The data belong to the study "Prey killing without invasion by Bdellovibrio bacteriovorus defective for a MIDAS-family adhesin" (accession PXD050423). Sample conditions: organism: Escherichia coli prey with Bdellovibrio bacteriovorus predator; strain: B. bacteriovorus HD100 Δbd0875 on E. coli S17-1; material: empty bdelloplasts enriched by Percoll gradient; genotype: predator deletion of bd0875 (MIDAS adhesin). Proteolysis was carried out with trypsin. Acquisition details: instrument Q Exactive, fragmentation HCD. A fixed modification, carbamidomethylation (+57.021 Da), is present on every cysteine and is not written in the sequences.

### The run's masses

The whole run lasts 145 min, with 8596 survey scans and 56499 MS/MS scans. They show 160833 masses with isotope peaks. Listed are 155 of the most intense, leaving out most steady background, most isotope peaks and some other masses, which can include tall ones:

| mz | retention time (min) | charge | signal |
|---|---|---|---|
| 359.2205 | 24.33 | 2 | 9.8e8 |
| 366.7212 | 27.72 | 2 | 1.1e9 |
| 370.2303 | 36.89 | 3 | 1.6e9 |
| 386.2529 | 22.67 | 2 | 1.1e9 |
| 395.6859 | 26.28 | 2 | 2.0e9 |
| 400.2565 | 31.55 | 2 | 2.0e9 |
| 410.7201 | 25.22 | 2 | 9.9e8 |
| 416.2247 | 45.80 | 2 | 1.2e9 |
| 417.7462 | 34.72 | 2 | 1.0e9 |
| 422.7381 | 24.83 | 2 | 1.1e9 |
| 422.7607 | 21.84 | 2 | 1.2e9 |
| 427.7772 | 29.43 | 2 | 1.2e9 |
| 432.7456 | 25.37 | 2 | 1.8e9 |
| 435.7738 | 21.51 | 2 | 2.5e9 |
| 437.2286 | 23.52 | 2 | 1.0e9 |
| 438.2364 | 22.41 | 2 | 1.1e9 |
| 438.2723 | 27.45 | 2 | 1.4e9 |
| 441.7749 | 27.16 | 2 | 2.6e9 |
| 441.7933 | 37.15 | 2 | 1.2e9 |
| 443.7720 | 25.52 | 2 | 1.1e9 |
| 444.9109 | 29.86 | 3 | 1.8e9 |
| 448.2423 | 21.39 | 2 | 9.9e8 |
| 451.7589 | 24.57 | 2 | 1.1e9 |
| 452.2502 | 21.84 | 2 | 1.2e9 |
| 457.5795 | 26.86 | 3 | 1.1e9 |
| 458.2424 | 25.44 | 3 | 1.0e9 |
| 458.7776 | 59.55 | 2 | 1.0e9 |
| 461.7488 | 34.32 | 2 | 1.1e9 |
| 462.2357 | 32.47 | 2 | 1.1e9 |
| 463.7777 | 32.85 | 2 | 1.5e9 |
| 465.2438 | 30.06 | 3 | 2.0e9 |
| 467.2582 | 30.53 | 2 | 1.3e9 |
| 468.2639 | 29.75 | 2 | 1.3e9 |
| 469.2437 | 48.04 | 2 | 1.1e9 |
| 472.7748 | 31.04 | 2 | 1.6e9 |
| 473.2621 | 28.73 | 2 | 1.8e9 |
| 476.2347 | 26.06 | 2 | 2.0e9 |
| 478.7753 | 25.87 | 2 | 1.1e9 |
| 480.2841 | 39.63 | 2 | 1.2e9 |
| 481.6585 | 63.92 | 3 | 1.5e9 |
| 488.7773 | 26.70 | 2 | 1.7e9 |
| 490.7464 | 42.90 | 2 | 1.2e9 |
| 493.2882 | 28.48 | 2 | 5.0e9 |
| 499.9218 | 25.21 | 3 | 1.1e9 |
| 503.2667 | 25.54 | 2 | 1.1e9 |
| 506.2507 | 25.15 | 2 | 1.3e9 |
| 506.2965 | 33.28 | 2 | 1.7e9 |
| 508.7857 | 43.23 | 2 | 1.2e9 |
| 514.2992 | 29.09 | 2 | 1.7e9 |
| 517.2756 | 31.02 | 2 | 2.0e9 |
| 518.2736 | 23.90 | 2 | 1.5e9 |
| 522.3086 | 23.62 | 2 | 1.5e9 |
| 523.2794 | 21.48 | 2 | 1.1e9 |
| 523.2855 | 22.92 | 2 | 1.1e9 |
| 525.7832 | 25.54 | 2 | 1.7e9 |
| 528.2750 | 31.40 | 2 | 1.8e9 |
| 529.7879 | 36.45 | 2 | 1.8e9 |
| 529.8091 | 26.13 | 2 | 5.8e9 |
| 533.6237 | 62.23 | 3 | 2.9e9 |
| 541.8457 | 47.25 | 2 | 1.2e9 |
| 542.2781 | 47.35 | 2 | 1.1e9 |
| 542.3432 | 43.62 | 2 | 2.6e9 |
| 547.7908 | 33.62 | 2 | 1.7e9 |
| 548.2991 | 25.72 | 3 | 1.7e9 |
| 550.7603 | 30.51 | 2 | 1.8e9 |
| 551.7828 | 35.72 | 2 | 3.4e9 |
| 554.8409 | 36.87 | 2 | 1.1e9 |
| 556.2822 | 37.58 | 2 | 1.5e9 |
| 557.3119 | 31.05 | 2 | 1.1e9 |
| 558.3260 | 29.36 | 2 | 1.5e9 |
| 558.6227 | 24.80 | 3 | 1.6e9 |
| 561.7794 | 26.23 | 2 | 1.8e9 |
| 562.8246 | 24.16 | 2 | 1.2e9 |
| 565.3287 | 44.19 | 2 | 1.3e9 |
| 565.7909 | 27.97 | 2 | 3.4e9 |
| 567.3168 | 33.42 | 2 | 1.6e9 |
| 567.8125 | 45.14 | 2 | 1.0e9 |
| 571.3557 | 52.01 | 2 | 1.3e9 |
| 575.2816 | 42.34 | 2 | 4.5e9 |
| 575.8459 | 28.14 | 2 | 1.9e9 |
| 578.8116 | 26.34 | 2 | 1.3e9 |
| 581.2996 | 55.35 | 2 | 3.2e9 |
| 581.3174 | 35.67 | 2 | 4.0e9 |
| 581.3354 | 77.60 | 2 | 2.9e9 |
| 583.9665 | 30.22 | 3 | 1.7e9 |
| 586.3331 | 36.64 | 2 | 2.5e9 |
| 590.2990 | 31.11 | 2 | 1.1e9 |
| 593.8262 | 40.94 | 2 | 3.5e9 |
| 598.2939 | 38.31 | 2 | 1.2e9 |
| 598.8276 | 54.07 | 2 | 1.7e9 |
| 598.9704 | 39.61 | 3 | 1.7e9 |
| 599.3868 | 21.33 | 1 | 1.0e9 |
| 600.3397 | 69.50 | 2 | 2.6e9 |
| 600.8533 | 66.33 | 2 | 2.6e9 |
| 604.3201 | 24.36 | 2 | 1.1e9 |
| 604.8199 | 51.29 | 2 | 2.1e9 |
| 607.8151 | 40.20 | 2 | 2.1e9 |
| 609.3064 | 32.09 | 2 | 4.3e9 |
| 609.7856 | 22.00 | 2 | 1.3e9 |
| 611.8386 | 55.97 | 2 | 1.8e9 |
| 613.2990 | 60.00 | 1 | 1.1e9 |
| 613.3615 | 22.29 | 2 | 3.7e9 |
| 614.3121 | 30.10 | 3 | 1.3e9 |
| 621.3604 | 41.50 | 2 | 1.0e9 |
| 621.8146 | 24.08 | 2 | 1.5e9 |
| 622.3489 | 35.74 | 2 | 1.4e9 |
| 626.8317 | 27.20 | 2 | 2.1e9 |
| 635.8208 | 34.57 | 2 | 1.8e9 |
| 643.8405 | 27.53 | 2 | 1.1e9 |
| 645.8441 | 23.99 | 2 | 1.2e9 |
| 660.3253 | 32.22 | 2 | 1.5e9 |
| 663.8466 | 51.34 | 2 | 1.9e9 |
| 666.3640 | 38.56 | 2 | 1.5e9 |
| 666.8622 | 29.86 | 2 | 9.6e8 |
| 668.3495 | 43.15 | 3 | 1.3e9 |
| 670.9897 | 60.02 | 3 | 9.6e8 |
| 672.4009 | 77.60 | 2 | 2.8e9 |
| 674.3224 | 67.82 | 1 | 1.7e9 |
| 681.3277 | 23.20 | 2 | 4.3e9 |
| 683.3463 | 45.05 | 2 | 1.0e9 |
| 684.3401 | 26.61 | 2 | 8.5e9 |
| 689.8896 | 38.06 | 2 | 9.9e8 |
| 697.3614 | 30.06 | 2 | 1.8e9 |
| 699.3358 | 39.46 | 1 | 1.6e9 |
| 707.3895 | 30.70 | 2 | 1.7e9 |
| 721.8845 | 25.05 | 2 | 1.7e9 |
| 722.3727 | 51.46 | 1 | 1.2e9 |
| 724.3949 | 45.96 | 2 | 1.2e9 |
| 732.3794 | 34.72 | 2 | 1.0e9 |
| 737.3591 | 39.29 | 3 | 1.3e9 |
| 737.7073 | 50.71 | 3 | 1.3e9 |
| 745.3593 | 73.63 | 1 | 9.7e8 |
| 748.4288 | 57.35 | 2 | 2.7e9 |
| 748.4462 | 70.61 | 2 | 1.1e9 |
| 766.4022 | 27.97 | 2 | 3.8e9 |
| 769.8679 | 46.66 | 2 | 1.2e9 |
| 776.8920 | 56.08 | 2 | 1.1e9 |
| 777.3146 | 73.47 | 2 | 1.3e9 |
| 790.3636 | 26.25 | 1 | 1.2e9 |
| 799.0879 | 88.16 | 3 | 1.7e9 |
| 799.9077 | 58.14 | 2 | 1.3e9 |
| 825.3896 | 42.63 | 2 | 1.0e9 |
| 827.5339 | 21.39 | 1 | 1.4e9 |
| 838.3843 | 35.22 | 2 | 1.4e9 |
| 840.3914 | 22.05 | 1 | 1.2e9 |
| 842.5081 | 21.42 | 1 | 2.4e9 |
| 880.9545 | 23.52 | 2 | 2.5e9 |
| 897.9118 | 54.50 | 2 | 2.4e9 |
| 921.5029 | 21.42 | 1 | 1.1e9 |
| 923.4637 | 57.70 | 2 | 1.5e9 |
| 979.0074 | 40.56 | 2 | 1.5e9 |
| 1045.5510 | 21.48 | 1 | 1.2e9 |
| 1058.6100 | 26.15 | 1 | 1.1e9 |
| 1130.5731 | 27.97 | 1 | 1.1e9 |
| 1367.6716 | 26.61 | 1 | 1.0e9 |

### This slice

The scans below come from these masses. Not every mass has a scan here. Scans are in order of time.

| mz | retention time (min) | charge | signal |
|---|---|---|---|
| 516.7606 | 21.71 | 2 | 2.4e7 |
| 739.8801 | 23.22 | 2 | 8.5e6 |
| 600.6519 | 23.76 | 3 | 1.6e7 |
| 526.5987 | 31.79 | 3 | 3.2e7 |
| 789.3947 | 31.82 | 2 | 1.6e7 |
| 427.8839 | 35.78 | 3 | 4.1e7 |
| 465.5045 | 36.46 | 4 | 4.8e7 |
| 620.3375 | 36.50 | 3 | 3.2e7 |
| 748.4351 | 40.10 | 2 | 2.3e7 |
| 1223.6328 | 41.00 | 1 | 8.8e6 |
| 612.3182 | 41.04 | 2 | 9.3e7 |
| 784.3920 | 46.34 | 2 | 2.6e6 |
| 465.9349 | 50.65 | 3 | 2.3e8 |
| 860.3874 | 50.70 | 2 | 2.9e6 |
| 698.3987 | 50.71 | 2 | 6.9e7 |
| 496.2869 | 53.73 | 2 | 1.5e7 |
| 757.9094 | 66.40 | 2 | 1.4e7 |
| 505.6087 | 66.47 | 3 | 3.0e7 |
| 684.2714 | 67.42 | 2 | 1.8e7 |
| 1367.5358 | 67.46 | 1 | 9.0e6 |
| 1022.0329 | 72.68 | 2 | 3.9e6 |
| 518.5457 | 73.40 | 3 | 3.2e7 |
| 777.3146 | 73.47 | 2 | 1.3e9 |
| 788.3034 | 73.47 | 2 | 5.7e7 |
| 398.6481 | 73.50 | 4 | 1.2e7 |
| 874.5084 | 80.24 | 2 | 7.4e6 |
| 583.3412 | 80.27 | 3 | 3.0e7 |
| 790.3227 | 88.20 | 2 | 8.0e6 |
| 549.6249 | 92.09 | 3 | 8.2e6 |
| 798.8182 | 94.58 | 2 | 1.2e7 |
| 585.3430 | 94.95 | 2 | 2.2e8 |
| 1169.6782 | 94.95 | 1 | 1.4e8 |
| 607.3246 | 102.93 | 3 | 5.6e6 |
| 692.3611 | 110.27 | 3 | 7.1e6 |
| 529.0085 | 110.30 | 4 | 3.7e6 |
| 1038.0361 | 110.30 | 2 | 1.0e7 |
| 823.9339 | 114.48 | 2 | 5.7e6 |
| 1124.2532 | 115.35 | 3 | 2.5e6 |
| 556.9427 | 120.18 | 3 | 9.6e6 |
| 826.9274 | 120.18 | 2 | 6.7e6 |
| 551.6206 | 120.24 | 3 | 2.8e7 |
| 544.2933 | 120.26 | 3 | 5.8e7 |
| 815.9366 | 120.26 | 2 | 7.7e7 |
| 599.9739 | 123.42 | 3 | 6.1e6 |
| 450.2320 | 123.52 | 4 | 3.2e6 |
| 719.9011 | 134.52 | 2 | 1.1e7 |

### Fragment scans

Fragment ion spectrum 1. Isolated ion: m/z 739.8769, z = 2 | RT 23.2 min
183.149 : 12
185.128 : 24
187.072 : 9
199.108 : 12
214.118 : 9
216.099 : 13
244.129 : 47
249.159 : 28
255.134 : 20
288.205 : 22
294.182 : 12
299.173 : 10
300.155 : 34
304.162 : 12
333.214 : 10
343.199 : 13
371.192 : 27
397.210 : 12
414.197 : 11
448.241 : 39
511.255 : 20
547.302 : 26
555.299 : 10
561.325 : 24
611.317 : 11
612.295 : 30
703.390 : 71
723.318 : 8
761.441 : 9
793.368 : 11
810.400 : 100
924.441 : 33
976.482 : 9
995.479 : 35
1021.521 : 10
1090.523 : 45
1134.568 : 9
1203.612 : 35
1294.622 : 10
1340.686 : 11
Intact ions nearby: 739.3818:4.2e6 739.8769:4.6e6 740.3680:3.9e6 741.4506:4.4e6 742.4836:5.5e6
Fragment assignments:
mz,ion
397.210,y3 +SYK
511.255,y4 +N
612.295,y5 +T
810.400,y7 +PT
924.441,y8 +N
995.479,y9 +A
1294.622,y12 +N[Deamidated]AL
185.128,b2 +AI
300.155,b3 +N[Deamidated]
371.192,b4 +A
793.368,y7-17
343.199,a4
299.173,int(LAN)
414.197,int(NPTT)
Plausible peptides: {"AIN[Deamidated]ALANPTTNSYK": "secure"}

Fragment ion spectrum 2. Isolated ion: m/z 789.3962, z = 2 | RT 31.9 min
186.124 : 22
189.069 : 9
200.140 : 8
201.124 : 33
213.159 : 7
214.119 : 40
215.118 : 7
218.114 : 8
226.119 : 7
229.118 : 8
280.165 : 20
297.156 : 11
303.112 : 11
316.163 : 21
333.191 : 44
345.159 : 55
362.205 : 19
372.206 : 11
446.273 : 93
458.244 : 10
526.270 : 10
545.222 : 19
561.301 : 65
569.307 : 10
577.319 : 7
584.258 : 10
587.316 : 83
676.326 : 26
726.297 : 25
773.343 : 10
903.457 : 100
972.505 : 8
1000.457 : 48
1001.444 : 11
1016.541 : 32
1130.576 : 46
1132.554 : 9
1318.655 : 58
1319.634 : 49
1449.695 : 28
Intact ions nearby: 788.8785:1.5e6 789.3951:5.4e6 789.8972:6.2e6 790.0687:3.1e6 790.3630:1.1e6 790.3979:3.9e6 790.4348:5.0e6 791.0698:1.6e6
Fragment assignments:
mz,ion
333.191,y3 +TGR
446.273,y4 +I
561.301,y5 +D
676.326,y6 +D
903.457,y8 +IN
1016.541,y9 +I
1130.576,y10 +N
1318.655,y12 +GM
1449.695,y13 +M
316.163,y3-17
773.343,y7-17
545.222,b5-17
1000.457,b9-17
189.069,int(MG)
201.124,int(DI-28)
229.118,int(DI)
303.112,int(GMN)
Plausible peptides: {"KMGMNIINDDITGR": "secure"}

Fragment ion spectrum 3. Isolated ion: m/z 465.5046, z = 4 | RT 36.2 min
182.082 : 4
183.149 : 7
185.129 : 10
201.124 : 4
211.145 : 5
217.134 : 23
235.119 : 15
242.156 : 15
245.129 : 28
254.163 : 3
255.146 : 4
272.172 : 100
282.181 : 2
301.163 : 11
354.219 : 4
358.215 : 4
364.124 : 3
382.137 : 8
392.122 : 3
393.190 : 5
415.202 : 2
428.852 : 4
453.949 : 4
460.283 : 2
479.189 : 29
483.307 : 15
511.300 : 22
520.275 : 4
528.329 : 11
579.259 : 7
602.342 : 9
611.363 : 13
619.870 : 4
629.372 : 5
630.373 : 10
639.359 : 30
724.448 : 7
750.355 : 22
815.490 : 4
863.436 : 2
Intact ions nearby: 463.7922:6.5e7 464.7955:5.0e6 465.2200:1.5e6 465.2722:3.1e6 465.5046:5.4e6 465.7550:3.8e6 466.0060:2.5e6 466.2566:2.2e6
Fragment assignments:
mz,ion
272.172,y2 +PR
750.355,y6
863.436,y7 +I
301.163,b3 +GSR
511.300,b5 +PI
639.359,b6 +Q
254.163,y2-18
255.146,y2-17
483.307,a5
611.363,a6
183.149,int(PI-28)
211.145,int(PI)
217.134,int(PF-28)
235.119,int(PH)
245.129,int(PF)
358.215,int(LPF)
364.124,int(HED-18)
382.137,int(HED)
479.189,int(PHED)
Plausible peptides: {"GSRPIQLPFIPHEDPR": "probable"}

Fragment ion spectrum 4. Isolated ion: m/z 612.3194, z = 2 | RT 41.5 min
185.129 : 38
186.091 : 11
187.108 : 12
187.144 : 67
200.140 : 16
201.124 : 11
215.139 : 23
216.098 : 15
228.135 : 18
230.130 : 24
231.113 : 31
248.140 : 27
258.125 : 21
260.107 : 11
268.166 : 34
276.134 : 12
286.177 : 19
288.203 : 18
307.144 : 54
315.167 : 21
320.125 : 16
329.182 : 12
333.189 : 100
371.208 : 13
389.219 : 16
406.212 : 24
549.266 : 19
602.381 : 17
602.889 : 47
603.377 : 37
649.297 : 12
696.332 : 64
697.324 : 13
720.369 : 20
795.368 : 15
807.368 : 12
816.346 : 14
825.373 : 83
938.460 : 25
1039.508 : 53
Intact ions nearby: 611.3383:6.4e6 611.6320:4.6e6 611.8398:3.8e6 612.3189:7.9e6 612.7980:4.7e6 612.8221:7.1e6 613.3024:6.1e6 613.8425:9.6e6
Fragment assignments:
mz,ion
333.189,y3 +GTR
549.266,y5 +TD
696.332,y6 +F
825.373,y7 +E
938.460,y8 +L
1039.508,y9 +T
185.129,b2 +AI
286.177,b3 +T
807.368,y7-18
268.166,b3-18
187.144,int(IT-28)
215.139,int(IT)
Plausible peptides: {"AITLEFTDGTR": "secure"}

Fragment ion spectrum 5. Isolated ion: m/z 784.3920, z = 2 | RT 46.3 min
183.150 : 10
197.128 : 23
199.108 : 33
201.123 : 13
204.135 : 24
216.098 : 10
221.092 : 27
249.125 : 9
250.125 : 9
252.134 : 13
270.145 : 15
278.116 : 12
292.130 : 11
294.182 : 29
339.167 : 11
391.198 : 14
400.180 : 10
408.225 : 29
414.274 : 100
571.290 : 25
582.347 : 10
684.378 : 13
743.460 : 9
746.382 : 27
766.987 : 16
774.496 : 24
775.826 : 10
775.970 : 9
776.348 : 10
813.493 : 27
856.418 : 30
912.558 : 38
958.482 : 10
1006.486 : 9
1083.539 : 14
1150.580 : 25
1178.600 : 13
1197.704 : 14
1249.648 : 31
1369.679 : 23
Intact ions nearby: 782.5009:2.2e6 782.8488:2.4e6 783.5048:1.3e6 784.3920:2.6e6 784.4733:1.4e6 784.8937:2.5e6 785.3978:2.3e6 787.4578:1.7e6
Fragment assignments:
mz,ion
294.182,y2 +FK
408.225,y3 +N
571.290,y4 +Y
684.378,y5 +L
856.418,y7 +GD
1083.539,y10 +GGI
1369.679,y13 +ASQ
199.108,b2 +TP
270.145,b3 +A
391.198,y3-17
252.134,b3-18
339.167,b4-18
Plausible peptides: {"TPASQGGIGDLYNFK": "secure"}

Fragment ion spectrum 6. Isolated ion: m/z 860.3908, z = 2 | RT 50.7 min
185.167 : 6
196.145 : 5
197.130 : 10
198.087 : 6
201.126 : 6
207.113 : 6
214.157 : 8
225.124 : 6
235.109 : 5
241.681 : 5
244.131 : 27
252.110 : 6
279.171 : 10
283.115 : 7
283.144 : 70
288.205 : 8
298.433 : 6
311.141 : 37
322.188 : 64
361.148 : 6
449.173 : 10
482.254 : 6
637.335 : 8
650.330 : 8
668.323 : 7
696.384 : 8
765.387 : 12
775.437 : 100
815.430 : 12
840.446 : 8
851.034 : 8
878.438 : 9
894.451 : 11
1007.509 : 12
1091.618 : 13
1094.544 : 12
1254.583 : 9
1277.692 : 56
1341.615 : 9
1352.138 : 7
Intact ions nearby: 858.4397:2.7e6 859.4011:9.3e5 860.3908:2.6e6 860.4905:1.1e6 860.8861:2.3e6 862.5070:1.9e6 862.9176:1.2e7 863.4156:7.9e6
Fragment assignments:
mz,ion
322.188,y2 +FR
637.335,y5 +ISD
765.387,y6 +Q
1007.509,y8 +LE
1094.544,y9 +S
1254.583,y10 +C
1341.615,y11 +S
198.087,b2-18
361.148,b3-18
449.173,b4-17
Plausible peptides: {"QSYSCSLEQISDFR": "secure"}

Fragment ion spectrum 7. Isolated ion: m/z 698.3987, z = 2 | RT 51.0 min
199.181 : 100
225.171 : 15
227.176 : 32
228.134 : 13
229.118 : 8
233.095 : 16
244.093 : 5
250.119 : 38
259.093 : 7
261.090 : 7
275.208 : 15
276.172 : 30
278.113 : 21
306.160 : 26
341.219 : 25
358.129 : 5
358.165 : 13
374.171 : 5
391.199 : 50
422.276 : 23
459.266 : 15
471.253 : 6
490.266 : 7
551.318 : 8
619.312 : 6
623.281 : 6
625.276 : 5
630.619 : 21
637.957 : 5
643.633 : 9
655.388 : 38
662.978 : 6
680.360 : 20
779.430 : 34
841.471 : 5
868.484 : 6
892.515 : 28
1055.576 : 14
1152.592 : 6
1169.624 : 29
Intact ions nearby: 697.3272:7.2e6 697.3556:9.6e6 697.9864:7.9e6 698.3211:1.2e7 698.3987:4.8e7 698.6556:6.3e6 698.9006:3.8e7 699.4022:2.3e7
Fragment assignments:
mz,ion
275.208,y2 +KK
422.276,y3 +F
551.318,y4 +E
680.360,y5 +E
779.430,y6 +V
892.515,y7 +L
1055.576,y8 +Y
1169.624,y9 +N
227.176,b2 +LI
341.219,b3 +N
1152.592,y9-17
199.181,a2
228.134,int(IN)
229.118,int(VE)
250.119,int(NY-28)
259.093,int(EE)
276.172,int(FK)
278.113,int(NY)
391.199,int(INY)
490.266,int(NYLV)
Plausible peptides: {"LINYLVEEFKK": "secure"}

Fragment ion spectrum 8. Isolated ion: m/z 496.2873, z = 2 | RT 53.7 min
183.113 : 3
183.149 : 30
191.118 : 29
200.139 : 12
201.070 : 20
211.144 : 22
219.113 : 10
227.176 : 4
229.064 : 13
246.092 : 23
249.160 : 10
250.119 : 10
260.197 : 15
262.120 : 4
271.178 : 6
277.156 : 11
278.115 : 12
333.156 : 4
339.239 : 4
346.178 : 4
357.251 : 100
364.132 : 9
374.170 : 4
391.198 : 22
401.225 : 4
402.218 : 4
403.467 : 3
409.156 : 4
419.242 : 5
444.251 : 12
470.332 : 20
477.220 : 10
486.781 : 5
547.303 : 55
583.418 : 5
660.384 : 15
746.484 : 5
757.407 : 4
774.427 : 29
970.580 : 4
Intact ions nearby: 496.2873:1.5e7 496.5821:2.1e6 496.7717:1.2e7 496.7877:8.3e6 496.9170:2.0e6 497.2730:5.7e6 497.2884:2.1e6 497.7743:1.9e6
Fragment assignments:
mz,ion
260.197,y2 +LK
357.251,y3 +P
470.332,y4 +L
583.418,y5 +L
746.484,y6 +Y
246.092,b2 +MN
409.156,b3 +Y
339.239,y3-18
229.064,b2-17
391.198,int(NYL)
Plausible peptides: {"MNYLLPLK": "secure"}

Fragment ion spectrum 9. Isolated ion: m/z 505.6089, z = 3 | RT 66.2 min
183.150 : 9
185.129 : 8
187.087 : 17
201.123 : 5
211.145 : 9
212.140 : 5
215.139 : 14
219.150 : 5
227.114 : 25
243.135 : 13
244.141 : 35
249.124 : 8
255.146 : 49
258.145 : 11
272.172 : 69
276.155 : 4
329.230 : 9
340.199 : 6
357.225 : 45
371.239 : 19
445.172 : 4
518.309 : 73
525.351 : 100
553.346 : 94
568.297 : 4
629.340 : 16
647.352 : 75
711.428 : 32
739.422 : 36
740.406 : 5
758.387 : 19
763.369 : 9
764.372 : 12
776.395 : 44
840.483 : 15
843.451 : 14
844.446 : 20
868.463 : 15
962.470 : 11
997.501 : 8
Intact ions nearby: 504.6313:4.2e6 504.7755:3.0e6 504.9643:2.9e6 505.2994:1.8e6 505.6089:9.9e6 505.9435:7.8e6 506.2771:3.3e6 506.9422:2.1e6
Fragment assignments:
mz,ion
272.172,y2 +PR
371.239,y3 +V
518.309,y4 +F
647.352,y5 +E
776.395,y6 +E
962.470,y7 +W
244.141,b2 +SR
357.225,b3 +I
553.346,b5 +PV
739.422,b6 +W
868.463,b7 +E
255.146,y2-17
629.340,y5-18
758.387,y6-18
227.114,b2-17
340.199,b3-17
329.230,a3
525.351,a5
711.428,a6
183.150,int(IP-28)
211.145,int(IP)
445.172,int(WEE)
Plausible peptides: {"SRIPVWEEFVPR": "secure"}

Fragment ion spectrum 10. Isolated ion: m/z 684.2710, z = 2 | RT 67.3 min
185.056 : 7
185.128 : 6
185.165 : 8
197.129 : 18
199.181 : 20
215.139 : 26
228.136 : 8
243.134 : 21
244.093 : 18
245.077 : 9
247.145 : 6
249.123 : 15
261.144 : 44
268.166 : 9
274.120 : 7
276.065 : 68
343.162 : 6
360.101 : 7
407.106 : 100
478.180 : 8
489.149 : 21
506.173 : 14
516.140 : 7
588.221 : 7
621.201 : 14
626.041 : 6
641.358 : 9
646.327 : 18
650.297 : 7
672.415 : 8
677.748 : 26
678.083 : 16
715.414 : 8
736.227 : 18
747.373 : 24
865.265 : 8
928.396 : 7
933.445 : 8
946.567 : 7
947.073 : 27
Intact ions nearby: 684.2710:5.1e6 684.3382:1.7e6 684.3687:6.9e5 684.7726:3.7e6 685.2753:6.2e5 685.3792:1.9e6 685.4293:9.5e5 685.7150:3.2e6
Fragment assignments:
mz,ion
261.144,y2 +LE
276.065,b2 +CD
407.106,b3 +M
506.173,b4 +V
621.201,b5 +D
736.227,b6 +D
865.265,b7 +E
243.134,y2-18
478.180,a4
245.077,int(DE)
360.101,int(DDE)
489.149,int(DDEE)
Plausible peptides: {"CDMVDDEELLE": "secure"}

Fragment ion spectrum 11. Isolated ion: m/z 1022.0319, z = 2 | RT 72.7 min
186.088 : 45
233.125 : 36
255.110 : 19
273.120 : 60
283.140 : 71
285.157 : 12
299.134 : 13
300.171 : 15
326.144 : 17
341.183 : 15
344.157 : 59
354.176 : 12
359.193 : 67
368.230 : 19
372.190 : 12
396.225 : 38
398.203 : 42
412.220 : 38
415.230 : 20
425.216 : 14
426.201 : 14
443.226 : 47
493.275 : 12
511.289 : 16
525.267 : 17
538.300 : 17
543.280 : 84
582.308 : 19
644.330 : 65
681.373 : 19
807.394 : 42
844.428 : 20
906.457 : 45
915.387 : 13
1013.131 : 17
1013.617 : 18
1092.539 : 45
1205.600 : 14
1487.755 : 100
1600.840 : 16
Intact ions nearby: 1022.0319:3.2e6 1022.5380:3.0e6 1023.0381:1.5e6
Fragment assignments:
mz,ion
359.193,y3 +PDK
543.280,y5 +PS
644.330,y6 +T
807.394,y7 +Y
906.457,y8 +V
1092.539,y9 +W
1487.755,y13
1600.840,y14 +L
344.157,b4
443.226,b5 +V
341.183,y3-18
525.267,y5-18
326.144,b4-18
425.216,b5-18
426.201,b5-17
538.300,b6-18
415.230,a5
186.088,int(GQ)
255.110,int(SGQ-18)
273.120,int(SGQ)
283.140,int(PGQ)
285.157,int(GQV)
300.171,int(IW)
372.190,int(SGQV)
396.225,int(LPGQ)
582.308,int(PGQIW)
681.373,int(PGQIWV)
Plausible peptides: {"ASGQVLPGQIWVYTPSPDK": "secure"}

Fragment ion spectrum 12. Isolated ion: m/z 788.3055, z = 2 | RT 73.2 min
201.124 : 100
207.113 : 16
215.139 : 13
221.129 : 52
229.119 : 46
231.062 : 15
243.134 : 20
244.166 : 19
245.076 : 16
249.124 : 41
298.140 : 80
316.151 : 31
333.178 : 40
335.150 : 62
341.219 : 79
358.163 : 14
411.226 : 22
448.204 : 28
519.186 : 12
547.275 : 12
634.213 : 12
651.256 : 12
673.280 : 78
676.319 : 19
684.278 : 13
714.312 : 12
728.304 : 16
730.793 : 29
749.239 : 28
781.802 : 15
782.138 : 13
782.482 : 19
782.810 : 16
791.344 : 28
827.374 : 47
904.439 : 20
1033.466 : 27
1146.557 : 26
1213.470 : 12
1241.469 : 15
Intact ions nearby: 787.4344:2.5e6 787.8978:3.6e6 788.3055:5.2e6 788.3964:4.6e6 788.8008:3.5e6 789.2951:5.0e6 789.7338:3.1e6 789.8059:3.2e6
Fragment assignments:
mz,ion
335.150,y2 +CR
728.304,y5 +YTE
827.374,y6 +V
673.280,y10(2+)
730.793,y11(2+) +D
231.062,b2 +DD
749.239,b6
1241.469,b10
1213.470,a10
519.186,int(SFFD[Cation:Na])
Plausible peptides: {"DDSFFDVYTECR with a sodium ion in place of a proton (+21.982 Da); the site is not settled": "uncertain"}

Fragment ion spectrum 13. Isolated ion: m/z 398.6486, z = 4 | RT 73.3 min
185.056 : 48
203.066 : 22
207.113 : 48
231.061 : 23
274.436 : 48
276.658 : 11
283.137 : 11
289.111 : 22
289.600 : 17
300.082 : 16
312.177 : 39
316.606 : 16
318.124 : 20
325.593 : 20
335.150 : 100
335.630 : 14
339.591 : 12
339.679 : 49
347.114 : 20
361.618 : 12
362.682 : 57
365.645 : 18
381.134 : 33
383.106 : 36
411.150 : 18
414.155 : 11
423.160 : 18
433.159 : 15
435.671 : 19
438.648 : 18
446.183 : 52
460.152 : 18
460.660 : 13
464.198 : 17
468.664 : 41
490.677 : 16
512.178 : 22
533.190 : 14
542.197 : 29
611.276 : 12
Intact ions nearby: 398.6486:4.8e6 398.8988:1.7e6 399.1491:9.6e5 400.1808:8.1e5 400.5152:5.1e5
Fragment assignments:
mz,ion
335.150,y2 +CR
464.198,y3 +E
490.677,y7(2+)
231.061,b2 +DD
318.124,y2-17
446.183,y3-18
300.082,b3-18
203.066,a2
Plausible peptides: {"DDSFFDVYTECR, carrying a calcium ion in place of two protons (+37.947 Da) at an undetermined site": "uncertain"}

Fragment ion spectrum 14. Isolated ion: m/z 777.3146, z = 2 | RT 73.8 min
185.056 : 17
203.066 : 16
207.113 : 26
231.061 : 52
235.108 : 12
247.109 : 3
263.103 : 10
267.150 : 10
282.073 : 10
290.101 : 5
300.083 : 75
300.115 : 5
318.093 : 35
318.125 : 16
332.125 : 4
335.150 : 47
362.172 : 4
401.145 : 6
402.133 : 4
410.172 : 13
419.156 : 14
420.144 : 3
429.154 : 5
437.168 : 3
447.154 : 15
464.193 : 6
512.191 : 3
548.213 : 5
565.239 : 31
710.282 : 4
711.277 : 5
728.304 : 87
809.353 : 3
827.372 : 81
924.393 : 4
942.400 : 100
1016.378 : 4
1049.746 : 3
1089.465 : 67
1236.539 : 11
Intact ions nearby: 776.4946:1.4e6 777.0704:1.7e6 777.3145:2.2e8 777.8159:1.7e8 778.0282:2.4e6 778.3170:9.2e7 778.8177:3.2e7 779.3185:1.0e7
Fragment assignments:
mz,ion
335.150,y2 +CR
464.193,y3 +E
565.239,y4 +T
728.304,y5 +Y
827.372,y6 +V
942.400,y7 +D
1089.465,y8 +F
1236.539,y9 +F
231.061,b2 +DD
318.093,b3 +S
318.125,y2-17
548.213,y4-17
711.277,y5-17
924.393,y7-18
300.083,b3-18
447.154,b4-18
203.066,a2
290.101,a3
207.113,int(SF-28)
235.108,int(SF)
263.103,int(FD)
362.172,int(FDV)
410.172,int(FFD)
Plausible peptides: {"DDSFFDVYTECR": "secure"}

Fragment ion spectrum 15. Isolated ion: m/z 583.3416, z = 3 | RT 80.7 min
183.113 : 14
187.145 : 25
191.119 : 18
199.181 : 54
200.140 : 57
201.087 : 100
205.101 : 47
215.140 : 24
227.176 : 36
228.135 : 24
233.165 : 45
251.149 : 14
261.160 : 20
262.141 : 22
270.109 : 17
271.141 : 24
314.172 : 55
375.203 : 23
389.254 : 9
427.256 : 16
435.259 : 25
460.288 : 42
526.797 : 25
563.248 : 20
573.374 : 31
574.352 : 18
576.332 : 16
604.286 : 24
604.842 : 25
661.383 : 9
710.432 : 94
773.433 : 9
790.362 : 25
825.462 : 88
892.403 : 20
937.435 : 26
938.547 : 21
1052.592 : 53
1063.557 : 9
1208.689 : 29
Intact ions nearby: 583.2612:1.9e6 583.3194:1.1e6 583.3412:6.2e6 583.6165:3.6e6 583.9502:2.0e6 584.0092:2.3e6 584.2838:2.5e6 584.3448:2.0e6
Fragment assignments:
mz,ion
389.254,y3 +TLR
460.288,y4 +A
573.374,y5 +I
710.432,y6 +H
825.462,y7 +D
938.547,y8 +I
1052.592,y9 +N
526.797,y9(2+)
576.332,y10(2+) +V
1208.689,y11 +G
604.842,y11(2+)
661.383,y12(2+) +L
201.087,b2 +AE
314.172,b3 +L
427.256,b4 +L
187.145,int(TL-28)
199.181,int(LL-28)
200.140,int(NI-28)
215.140,int(TL)
227.176,int(LL)
228.135,int(NI)
251.149,int(HI)
271.141,int(GVN)
Plausible peptides: {"AELLLGVNIDHIATLR": "secure"}

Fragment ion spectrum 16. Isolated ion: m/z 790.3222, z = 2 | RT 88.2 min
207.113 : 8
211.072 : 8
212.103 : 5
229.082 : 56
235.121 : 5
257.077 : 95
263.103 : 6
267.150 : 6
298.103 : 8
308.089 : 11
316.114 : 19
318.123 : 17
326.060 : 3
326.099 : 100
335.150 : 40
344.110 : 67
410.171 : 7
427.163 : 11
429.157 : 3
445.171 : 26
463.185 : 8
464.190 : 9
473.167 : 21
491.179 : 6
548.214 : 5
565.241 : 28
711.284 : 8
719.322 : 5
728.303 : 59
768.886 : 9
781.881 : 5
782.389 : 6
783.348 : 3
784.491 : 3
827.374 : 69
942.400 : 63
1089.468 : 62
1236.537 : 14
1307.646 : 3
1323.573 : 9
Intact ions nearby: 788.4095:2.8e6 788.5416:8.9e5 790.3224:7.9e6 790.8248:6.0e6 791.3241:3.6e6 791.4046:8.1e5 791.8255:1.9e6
Relative to scan 14, the neutral mass is about 26.02 Da heavier. Recurring here: that scan's y2, y3, y4, y5, y6, y7, y8 and y9. Moved by the same mass: scan 14's b2 to 257.077, b3 to 344.110.
Fragment assignments:
mz,ion
335.150,y2 +CR
464.190,y3 +E
565.241,y4 +T
728.303,y5 +Y
827.374,y6 +V
942.400,y7 +D
1089.468,y8 +F
1236.537,y9 +F
1323.573,y10 +S
257.077,b2 +[Delta:H(2)C(2)]-DD
344.110,b3 +S
491.179,b4 +F
318.123,y2-17
548.214,y4-17
711.284,y5-17
326.099,b3-18
473.167,b4-18
229.082,a2
316.114,a3
463.185,a4
263.103,int(FD)
410.171,int(FFD)
Plausible peptides: {"[Delta:H(2)C(2)]-DDSFFDVYTECR": "probable"}

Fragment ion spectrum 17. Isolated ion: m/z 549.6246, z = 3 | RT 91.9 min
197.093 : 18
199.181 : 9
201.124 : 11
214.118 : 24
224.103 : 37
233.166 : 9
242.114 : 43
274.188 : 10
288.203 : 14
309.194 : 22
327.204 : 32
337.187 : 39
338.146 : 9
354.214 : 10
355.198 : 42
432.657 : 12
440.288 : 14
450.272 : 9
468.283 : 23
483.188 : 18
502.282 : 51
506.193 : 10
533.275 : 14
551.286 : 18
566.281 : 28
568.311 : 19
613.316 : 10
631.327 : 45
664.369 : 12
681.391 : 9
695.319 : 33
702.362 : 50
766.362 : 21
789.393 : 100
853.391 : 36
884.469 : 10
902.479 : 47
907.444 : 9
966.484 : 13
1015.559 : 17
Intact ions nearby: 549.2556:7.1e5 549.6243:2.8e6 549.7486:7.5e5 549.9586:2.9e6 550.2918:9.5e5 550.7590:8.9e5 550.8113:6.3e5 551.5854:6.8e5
Fragment assignments:
mz,ion
288.203,y2 +LR
566.281,y4 +M[Oxidation]M
695.319,y5 +E
766.362,y6 +A
853.391,y7 +S
966.484,y8 +L
214.118,b2 +VN
568.311,b6
681.391,b7 +I
502.282,y4-64
702.362,y6-64
789.393,y7-64
902.479,y8-64
1015.559,y9-64
631.327,y11-18(2+)
197.093,b2-17
551.286,b6-17
664.369,b7-17
224.103,int(PGS-18)
242.114,int(PGS)
355.198,int(PGSI)
468.283,int(PGSII)
Plausible peptides: {"VNPGSIILSAEM[Oxidation]MLR": "uncertain", "VNPGSIILSAEMM[Oxidation]LR": "uncertain"}
Same sequence; the site is what is uncertain.

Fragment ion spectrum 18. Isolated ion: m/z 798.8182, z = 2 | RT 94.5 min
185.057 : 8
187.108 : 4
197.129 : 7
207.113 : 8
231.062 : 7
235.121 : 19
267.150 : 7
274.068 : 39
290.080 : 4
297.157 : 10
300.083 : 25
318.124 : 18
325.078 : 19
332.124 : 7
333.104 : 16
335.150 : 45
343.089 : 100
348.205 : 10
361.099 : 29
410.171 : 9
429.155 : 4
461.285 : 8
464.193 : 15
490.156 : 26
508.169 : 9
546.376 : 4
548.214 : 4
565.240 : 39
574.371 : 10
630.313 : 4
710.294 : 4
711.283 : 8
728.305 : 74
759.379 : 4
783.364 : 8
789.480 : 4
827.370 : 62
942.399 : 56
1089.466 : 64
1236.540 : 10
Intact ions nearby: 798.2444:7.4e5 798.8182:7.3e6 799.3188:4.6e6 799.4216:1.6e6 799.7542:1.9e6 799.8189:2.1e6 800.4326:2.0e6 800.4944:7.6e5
Against scan 14, this peptide measures about 43.01 Da heavier. The peaks in common include scan 14's y2, y3, y4, y5, y6, y7, y8 and y9. Shifted by that mass: that scan's b2 to 274.068, b3 to 361.099.
Fragment assignments:
mz,ion
335.150,y2 +CR
464.193,y3 +E
565.240,y4 +T
728.305,y5 +Y
827.370,y6 +V
942.399,y7 +D
1089.466,y8 +F
1236.540,y9 +F
274.068,b2 +[Carbamyl]-DD
361.099,b3 +S
508.169,b4 +F
318.124,y2-17
548.214,y4-17
710.294,y5-18
711.283,y5-17
343.089,b3-18
490.156,b4-18
333.104,a3
290.080,int(EC)
410.171,int(FFD)
Plausible peptides: {"[Carbamyl]-DDSFFDVYTECR": "probable"}

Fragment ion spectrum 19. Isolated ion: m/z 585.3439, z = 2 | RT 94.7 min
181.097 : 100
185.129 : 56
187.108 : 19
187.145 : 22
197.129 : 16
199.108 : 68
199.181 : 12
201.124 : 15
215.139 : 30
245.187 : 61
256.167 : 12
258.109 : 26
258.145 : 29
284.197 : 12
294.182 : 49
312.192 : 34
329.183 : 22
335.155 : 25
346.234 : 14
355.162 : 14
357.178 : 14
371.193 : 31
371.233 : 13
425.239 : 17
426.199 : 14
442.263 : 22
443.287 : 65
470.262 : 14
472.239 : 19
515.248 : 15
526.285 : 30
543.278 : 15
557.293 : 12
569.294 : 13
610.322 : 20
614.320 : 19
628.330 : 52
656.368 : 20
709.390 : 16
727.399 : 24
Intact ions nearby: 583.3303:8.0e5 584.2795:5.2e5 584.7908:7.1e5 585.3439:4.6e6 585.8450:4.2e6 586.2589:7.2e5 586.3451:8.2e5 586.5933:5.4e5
Fragment assignments:
mz,ion
245.187,y2 +LL
346.234,y3 +T
443.287,y4 +P
185.129,b2 +LA
256.167,b3 +A
371.193,b4 +D
470.262,b5 +V
628.330,b7 +TG
727.399,b8 +V
610.322,b7-18
709.390,b8-18
442.263,a5
258.109,int(AAD)
258.145,int(VTG)
294.182,int(PTL-18)
312.192,int(PTL)
357.178,int(AADV)
Plausible peptides: {"LAADVTGVPTLL": "secure"}

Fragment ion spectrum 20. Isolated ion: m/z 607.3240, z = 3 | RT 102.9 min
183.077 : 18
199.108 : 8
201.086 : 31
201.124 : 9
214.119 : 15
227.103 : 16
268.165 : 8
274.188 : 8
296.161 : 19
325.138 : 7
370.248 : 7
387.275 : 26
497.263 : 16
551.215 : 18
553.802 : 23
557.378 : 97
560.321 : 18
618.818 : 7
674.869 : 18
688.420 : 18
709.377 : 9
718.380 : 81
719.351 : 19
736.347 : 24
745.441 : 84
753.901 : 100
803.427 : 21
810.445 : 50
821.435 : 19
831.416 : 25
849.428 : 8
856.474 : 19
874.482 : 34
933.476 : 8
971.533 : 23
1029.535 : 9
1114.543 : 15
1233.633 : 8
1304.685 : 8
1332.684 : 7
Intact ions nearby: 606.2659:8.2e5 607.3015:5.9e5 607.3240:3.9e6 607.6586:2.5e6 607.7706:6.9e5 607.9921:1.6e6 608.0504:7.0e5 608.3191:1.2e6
Fragment assignments:
mz,ion
274.188,y2 +VR
387.275,y3 +I
557.378,y5 +GL
688.420,y6 +M
745.441,y7 +G
874.482,y8 +E
971.533,y9 +P
674.869,y12(2+) +LE[Cation:Na]L
718.380,y13(2+) +S
753.901,y14(2+) +A
810.445,y15(2+) +L
201.086,b2 +EA
736.347,b7
849.428,b8 +L
370.248,y3-17
856.474,y8-18
709.377,y13-18(2+)
183.077,b2-18
296.161,b3-18
831.416,b8-18
1114.543,b11-18
821.435,a8
199.108,int(PE-28)
201.124,int(SL)
227.103,int(PE)
Plausible peptides: {"EALASLELPEGMGLIVR with a sodium ion in place of a proton (+21.982 Da); the site is not settled": "probable"}

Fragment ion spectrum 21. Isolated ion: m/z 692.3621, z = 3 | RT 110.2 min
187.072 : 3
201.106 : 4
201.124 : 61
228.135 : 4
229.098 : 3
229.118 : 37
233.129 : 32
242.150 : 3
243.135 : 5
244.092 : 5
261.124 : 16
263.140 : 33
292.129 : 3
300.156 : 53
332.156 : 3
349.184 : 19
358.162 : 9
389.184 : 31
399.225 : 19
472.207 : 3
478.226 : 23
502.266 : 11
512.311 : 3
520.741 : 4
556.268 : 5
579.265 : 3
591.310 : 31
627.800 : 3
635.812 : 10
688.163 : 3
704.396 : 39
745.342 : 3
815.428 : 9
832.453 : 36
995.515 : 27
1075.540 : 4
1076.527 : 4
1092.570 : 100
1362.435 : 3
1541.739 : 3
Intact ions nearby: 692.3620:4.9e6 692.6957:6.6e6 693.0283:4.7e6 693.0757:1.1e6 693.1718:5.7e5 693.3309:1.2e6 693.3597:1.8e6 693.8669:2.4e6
Fragment assignments:
mz,ion
349.184,y3 +SSR
478.226,y4 +E
591.310,y5 +L
704.396,y6 +L
832.453,y7 +Q
995.515,y8 +Y
1092.570,y9 +P
229.118,b2 +DI
300.156,b3 +A
399.225,b4 +V
512.311,b5 +L
332.156,y3-17
815.428,y7-17
1075.540,y9-17
201.124,a2
187.072,int(DA)
228.135,int(AGV)
233.129,int(PY-28)
242.150,int(QL)
243.135,int(LE)
244.092,int(DAG)
261.124,int(PY)
292.129,int(YQ)
358.162,int(LED)
389.184,int(PYQ)
502.266,int(PYQL)
Plausible peptides: {"DIAVLEDAGVPYQLLESSR": "secure"}

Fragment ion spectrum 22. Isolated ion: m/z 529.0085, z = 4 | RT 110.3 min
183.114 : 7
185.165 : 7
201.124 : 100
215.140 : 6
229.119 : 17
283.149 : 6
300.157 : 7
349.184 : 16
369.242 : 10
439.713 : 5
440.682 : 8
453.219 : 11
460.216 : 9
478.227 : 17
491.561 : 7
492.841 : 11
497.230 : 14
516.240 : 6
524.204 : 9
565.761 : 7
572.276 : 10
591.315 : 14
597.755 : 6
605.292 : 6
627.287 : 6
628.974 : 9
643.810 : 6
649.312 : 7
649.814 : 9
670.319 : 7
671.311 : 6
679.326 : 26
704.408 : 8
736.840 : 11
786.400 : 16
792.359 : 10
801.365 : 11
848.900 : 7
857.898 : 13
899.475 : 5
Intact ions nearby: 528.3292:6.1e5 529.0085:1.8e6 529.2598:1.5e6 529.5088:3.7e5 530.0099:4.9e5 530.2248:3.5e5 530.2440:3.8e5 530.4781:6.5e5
Fragment assignments: none
Plausible peptides: not identified

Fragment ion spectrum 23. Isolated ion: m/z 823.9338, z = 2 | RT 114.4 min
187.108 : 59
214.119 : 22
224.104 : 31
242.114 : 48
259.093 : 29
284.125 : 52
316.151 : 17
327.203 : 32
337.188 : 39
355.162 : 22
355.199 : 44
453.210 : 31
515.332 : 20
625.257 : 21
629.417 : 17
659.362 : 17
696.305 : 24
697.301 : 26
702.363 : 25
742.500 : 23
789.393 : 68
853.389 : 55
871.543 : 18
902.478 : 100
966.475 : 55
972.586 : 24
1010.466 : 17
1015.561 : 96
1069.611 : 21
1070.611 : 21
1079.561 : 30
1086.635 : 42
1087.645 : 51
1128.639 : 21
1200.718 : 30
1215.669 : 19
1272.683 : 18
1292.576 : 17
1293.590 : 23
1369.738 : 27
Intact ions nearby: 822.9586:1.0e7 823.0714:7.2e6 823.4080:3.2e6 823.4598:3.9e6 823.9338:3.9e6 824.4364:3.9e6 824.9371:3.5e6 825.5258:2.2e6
Fragment assignments:
mz,ion
853.389,y7
966.475,y8 +L
1079.561,y9 +I
214.119,b2 +VN
702.363,y6-64
789.393,y7-64
902.478,y8-64
1015.561,y9-64
1128.639,y10-64
1215.669,y11-64
Plausible peptides: {"VNPGSIILSAEM[Oxidation]MLR": "uncertain", "VNPGSIILSAEMM[Oxidation]LR": "uncertain"}
Same sequence; the site is what is uncertain.

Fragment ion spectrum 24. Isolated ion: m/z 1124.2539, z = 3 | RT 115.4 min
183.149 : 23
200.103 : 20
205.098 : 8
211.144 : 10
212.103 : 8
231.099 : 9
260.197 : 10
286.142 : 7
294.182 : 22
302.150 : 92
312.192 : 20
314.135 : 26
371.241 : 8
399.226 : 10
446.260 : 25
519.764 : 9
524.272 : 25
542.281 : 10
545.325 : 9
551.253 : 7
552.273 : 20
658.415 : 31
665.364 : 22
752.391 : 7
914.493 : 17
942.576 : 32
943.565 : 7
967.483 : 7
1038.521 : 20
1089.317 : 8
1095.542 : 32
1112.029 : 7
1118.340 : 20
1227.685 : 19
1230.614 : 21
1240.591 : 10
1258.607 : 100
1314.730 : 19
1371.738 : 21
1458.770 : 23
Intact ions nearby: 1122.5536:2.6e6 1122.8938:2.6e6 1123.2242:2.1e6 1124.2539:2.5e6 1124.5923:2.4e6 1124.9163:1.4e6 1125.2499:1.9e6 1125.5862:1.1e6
Fragment assignments:
mz,ion
260.197,y2 +IK
446.260,y4 +DA
545.325,y5 +V
658.415,y6 +L
942.576,y9 +GQV
1227.685,y12 +GDL
1314.730,y13 +S
1371.738,y14 +G
1458.770,y15 +S
552.273,b5
665.364,b6 +L
752.391,b7 +S
967.483,b9 +TN
1038.521,b10 +A
519.764,b10(2+)
1095.542,b11 +G
1258.607,b12 +Y
1240.591,b12-18
1230.614,a12
183.149,int(PI-28)
211.144,int(PI)
231.099,int(TE)
286.142,int(GDL)
294.182,int(PIT-18)
312.192,int(PIT)
399.226,int(LVDA)
542.281,int(PITET)
Plausible peptides: {"HALTELSTNAGYPITETLSGSGDLGQVLVDAIK": "secure"}

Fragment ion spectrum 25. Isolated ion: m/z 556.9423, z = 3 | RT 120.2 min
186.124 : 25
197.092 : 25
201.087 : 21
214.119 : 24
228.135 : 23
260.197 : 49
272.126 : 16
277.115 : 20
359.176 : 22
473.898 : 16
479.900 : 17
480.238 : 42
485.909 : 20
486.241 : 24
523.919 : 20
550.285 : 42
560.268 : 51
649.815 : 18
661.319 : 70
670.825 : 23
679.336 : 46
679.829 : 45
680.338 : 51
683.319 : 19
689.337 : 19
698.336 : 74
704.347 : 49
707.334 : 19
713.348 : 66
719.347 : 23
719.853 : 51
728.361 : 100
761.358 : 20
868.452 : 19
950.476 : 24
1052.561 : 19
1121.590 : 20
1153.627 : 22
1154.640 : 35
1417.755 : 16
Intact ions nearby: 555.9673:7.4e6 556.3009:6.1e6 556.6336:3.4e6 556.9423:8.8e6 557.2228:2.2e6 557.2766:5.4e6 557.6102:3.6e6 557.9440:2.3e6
Fragment assignments: none
Plausible peptides: not identified

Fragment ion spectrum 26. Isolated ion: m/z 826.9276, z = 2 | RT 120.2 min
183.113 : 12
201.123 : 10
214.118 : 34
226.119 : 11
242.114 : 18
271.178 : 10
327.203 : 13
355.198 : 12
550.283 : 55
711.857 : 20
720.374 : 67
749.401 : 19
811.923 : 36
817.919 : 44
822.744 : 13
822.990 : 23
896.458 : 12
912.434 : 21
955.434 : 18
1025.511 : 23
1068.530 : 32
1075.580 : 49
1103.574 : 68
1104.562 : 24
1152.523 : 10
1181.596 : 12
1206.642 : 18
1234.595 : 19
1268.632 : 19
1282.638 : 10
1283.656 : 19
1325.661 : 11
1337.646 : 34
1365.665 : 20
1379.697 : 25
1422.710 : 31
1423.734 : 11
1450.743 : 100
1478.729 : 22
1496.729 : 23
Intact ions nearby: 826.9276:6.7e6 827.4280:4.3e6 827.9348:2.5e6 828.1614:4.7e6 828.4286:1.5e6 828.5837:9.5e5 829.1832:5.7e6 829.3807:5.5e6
Fragment assignments: none
Plausible peptides: no confident match

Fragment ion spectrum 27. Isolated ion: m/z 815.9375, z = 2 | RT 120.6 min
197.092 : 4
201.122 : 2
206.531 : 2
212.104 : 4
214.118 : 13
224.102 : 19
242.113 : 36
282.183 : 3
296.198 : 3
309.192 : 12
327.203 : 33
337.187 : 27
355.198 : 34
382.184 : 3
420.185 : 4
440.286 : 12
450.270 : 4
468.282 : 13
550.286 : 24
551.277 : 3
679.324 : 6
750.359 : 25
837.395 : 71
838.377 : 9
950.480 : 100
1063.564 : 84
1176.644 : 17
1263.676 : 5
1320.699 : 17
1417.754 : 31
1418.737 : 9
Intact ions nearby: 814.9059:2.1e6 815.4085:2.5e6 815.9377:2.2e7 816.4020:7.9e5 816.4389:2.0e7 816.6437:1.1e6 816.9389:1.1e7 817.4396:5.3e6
Fragment assignments:
mz,ion
550.286,y4
679.324,y5 +E
750.359,y6 +A
837.395,y7 +S
950.480,y8 +L
1063.564,y9 +I
1176.644,y10 +I
1263.676,y11 +S
1320.699,y12 +G
1417.754,y13 +P
214.118,b2 +VN
197.092,b2-17
551.277,b6-17
201.122,int(SI)
212.104,int(NP)
224.102,int(PGS-18)
242.113,int(PGS)
355.198,int(PGSI)
468.282,int(PGSII)
Plausible peptides: {"VNPGSIILSAEMMLR": "secure"}

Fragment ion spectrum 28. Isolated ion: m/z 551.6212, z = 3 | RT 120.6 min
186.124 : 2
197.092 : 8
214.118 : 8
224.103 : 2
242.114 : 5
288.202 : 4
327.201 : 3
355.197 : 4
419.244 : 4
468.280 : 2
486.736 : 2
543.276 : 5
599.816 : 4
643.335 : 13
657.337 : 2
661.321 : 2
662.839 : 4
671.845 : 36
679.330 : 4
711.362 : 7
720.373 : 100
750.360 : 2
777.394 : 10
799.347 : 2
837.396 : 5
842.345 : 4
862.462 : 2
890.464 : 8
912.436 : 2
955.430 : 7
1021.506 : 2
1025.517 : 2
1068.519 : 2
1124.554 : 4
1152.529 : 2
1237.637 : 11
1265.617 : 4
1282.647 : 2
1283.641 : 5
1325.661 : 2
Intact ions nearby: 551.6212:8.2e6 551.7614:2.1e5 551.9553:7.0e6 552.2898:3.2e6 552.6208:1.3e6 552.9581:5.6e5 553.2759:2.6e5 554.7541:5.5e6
Fragment assignments: none
Plausible peptides: no reliable match

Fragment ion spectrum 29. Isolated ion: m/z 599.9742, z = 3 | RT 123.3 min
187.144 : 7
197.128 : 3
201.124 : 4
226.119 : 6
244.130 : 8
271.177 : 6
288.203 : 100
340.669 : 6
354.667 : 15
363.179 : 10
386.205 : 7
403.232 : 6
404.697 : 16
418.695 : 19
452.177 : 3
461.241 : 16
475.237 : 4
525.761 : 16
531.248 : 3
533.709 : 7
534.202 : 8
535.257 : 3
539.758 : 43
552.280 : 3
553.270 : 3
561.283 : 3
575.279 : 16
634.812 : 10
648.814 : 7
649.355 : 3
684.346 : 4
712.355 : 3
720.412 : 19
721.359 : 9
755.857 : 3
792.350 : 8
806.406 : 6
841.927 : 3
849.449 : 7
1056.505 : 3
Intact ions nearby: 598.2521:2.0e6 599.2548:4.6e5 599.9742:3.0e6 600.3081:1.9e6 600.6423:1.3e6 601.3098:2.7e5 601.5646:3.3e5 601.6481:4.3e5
Fragment assignments:
mz,ion
288.203,y2 +LR
403.232,y3 +D
720.412,y6 +AFV
849.449,y7 +E
721.359,y12(2+)
244.130,b3 +AAT
271.177,y2-17
386.205,y3-17
712.355,y12-18(2+)
226.119,b3-18
461.241,int(LEAF)
Plausible peptides: {"AATILAEQLEAFVDLR and a calcium ion in place of two protons (+37.947 Da), position not fixed by the fragments": "uncertain"}

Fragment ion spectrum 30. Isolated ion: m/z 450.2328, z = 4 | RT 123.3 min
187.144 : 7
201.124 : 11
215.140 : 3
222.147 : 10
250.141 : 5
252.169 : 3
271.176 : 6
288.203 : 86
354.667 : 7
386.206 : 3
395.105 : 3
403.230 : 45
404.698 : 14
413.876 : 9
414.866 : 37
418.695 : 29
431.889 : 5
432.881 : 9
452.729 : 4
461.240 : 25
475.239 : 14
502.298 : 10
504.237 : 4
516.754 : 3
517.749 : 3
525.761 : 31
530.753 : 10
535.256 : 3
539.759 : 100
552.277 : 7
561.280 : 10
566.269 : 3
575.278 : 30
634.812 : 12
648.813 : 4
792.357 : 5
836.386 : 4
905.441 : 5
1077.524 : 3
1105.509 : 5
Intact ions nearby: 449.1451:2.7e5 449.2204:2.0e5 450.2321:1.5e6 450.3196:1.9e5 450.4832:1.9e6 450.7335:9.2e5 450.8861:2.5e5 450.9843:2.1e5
Fragment assignments:
mz,ion
288.203,y2 +LR
403.230,y3 +D
502.298,y4 +V
836.386,b8
271.176,y2-17
386.206,y3-17
461.240,int(LEAF)
Plausible peptides: {"AATILAEQLEAFVDLR, carrying a calcium ion in place of two protons (+37.947 Da) at an undetermined site": "uncertain"}

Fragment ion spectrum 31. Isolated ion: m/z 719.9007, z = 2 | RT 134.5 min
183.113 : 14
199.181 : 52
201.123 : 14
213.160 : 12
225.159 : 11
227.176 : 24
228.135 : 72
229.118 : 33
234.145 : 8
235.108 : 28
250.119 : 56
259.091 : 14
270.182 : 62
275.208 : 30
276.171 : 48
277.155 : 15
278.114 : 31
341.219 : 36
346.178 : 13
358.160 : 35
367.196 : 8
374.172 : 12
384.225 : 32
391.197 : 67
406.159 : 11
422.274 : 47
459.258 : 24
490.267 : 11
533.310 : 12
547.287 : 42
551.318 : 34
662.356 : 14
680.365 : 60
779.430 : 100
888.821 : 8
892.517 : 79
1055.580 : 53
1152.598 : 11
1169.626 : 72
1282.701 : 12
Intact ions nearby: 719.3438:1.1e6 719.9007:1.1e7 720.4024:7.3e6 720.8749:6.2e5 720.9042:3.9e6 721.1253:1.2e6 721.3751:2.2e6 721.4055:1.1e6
Against scan 7, the neutral mass is about 43.00 Da heavier. Shared peaks include that scan's y2, y3, y4, y5, y6, y7, y8 and y9. Shifted by that mass: scan 7's b2 to 270.182, b3 to 384.225.
Fragment assignments:
mz,ion
275.208,y2 +KK
422.274,y3 +F
551.318,y4 +E
680.365,y5 +E
779.430,y6 +V
892.517,y7 +L
1055.580,y8 +Y
1169.626,y9 +N
1282.701,y10 +I
270.182,b2 +[Carbamyl]-LI
384.225,b3 +N
547.287,b4 +Y
533.310,y4-18
662.356,y5-18
1152.598,y9-17
367.196,b3-17
201.123,int(VE-28)
213.160,int(LV)
228.135,int(IN)
229.118,int(VE)
250.119,int(NY-28)
259.091,int(EE)
276.171,int(FK)
277.155,int(YL)
278.114,int(NY)
358.160,int(VEE)
391.197,int(INY)
406.159,int(EEF)
490.267,int(NYLV)
Plausible peptides: {"[Carbamyl]-LINYLVEEFKK": "probable"}

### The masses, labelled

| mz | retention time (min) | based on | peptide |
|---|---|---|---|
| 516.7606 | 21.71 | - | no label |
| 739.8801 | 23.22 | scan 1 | AIN[Deamidated]ALANPTTNSYK |
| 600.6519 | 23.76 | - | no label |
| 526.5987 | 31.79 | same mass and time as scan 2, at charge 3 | KMGMNIINDDITGR |
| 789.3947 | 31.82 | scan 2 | KMGMNIINDDITGR |
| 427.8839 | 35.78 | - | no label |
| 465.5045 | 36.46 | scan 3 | GSRPIQLPFIPHEDPR |
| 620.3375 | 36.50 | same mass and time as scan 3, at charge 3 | GSRPIQLPFIPHEDPR |
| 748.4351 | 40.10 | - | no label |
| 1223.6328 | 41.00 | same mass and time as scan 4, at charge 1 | AITLEFTDGTR |
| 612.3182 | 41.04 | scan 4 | AITLEFTDGTR |
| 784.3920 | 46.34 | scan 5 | TPASQGGIGDLYNFK |
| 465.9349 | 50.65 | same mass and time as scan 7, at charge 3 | LINYLVEEFKK |
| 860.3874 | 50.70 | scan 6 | QSYSCSLEQISDFR |
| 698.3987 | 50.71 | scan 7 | LINYLVEEFKK |
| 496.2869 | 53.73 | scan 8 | MNYLLPLK |
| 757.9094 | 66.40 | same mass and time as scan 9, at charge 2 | SRIPVWEEFVPR |
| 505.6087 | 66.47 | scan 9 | SRIPVWEEFVPR |
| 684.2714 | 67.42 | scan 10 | CDMVDDEELLE |
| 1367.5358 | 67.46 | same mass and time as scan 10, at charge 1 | CDMVDDEELLE |
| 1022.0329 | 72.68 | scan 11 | ASGQVLPGQIWVYTPSPDK |
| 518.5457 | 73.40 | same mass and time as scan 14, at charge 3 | DDSFFDVYTECR |
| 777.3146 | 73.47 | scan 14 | DDSFFDVYTECR |
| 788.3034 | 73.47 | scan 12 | DDSFFDVYTECR plus a sodium ion in place of a proton (+21.982 Da), site not determined (only a guess) |
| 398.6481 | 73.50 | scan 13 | DDSFFDVYTECR + a calcium ion in place of two protons (+37.947 Da) (site open) (only a guess) |
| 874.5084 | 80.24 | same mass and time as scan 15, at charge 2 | AELLLGVNIDHIATLR |
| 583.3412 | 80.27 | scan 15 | AELLLGVNIDHIATLR |
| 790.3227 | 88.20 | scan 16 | [Delta:H(2)C(2)]-DDSFFDVYTECR |
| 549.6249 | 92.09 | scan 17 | VNPGSIILSAEM[Oxidation]MLR (site uncertain) |
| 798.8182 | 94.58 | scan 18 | [Carbamyl]-DDSFFDVYTECR |
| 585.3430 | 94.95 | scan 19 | LAADVTGVPTLL |
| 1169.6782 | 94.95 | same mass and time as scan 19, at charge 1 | LAADVTGVPTLL |
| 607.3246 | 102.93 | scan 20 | EALASLELPEGMGLIVR with a sodium ion in place of a proton (+21.982 Da) (unlocalised) |
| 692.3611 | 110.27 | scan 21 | DIAVLEDAGVPYQLLESSR |
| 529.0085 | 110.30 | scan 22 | no label |
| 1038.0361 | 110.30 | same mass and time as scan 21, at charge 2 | DIAVLEDAGVPYQLLESSR |
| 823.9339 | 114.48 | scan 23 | VNPGSIILSAEM[Oxidation]MLR (site uncertain) |
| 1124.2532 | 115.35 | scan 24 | HALTELSTNAGYPITETLSGSGDLGQVLVDAIK |
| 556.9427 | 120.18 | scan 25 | no label |
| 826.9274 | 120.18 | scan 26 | no label |
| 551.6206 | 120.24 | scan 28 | no label |
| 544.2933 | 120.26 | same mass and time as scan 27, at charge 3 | VNPGSIILSAEMMLR |
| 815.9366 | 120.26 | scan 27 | VNPGSIILSAEMMLR |
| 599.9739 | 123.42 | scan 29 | AATILAEQLEAFVDLR + a calcium ion in place of two protons (+37.947 Da) (site open) (only a guess) |
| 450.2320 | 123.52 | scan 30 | AATILAEQLEAFVDLR and a calcium ion in place of two protons (+37.947 Da), position not fixed by the fragments (only a guess) |
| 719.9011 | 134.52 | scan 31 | [Carbamyl]-LINYLVEEFKK |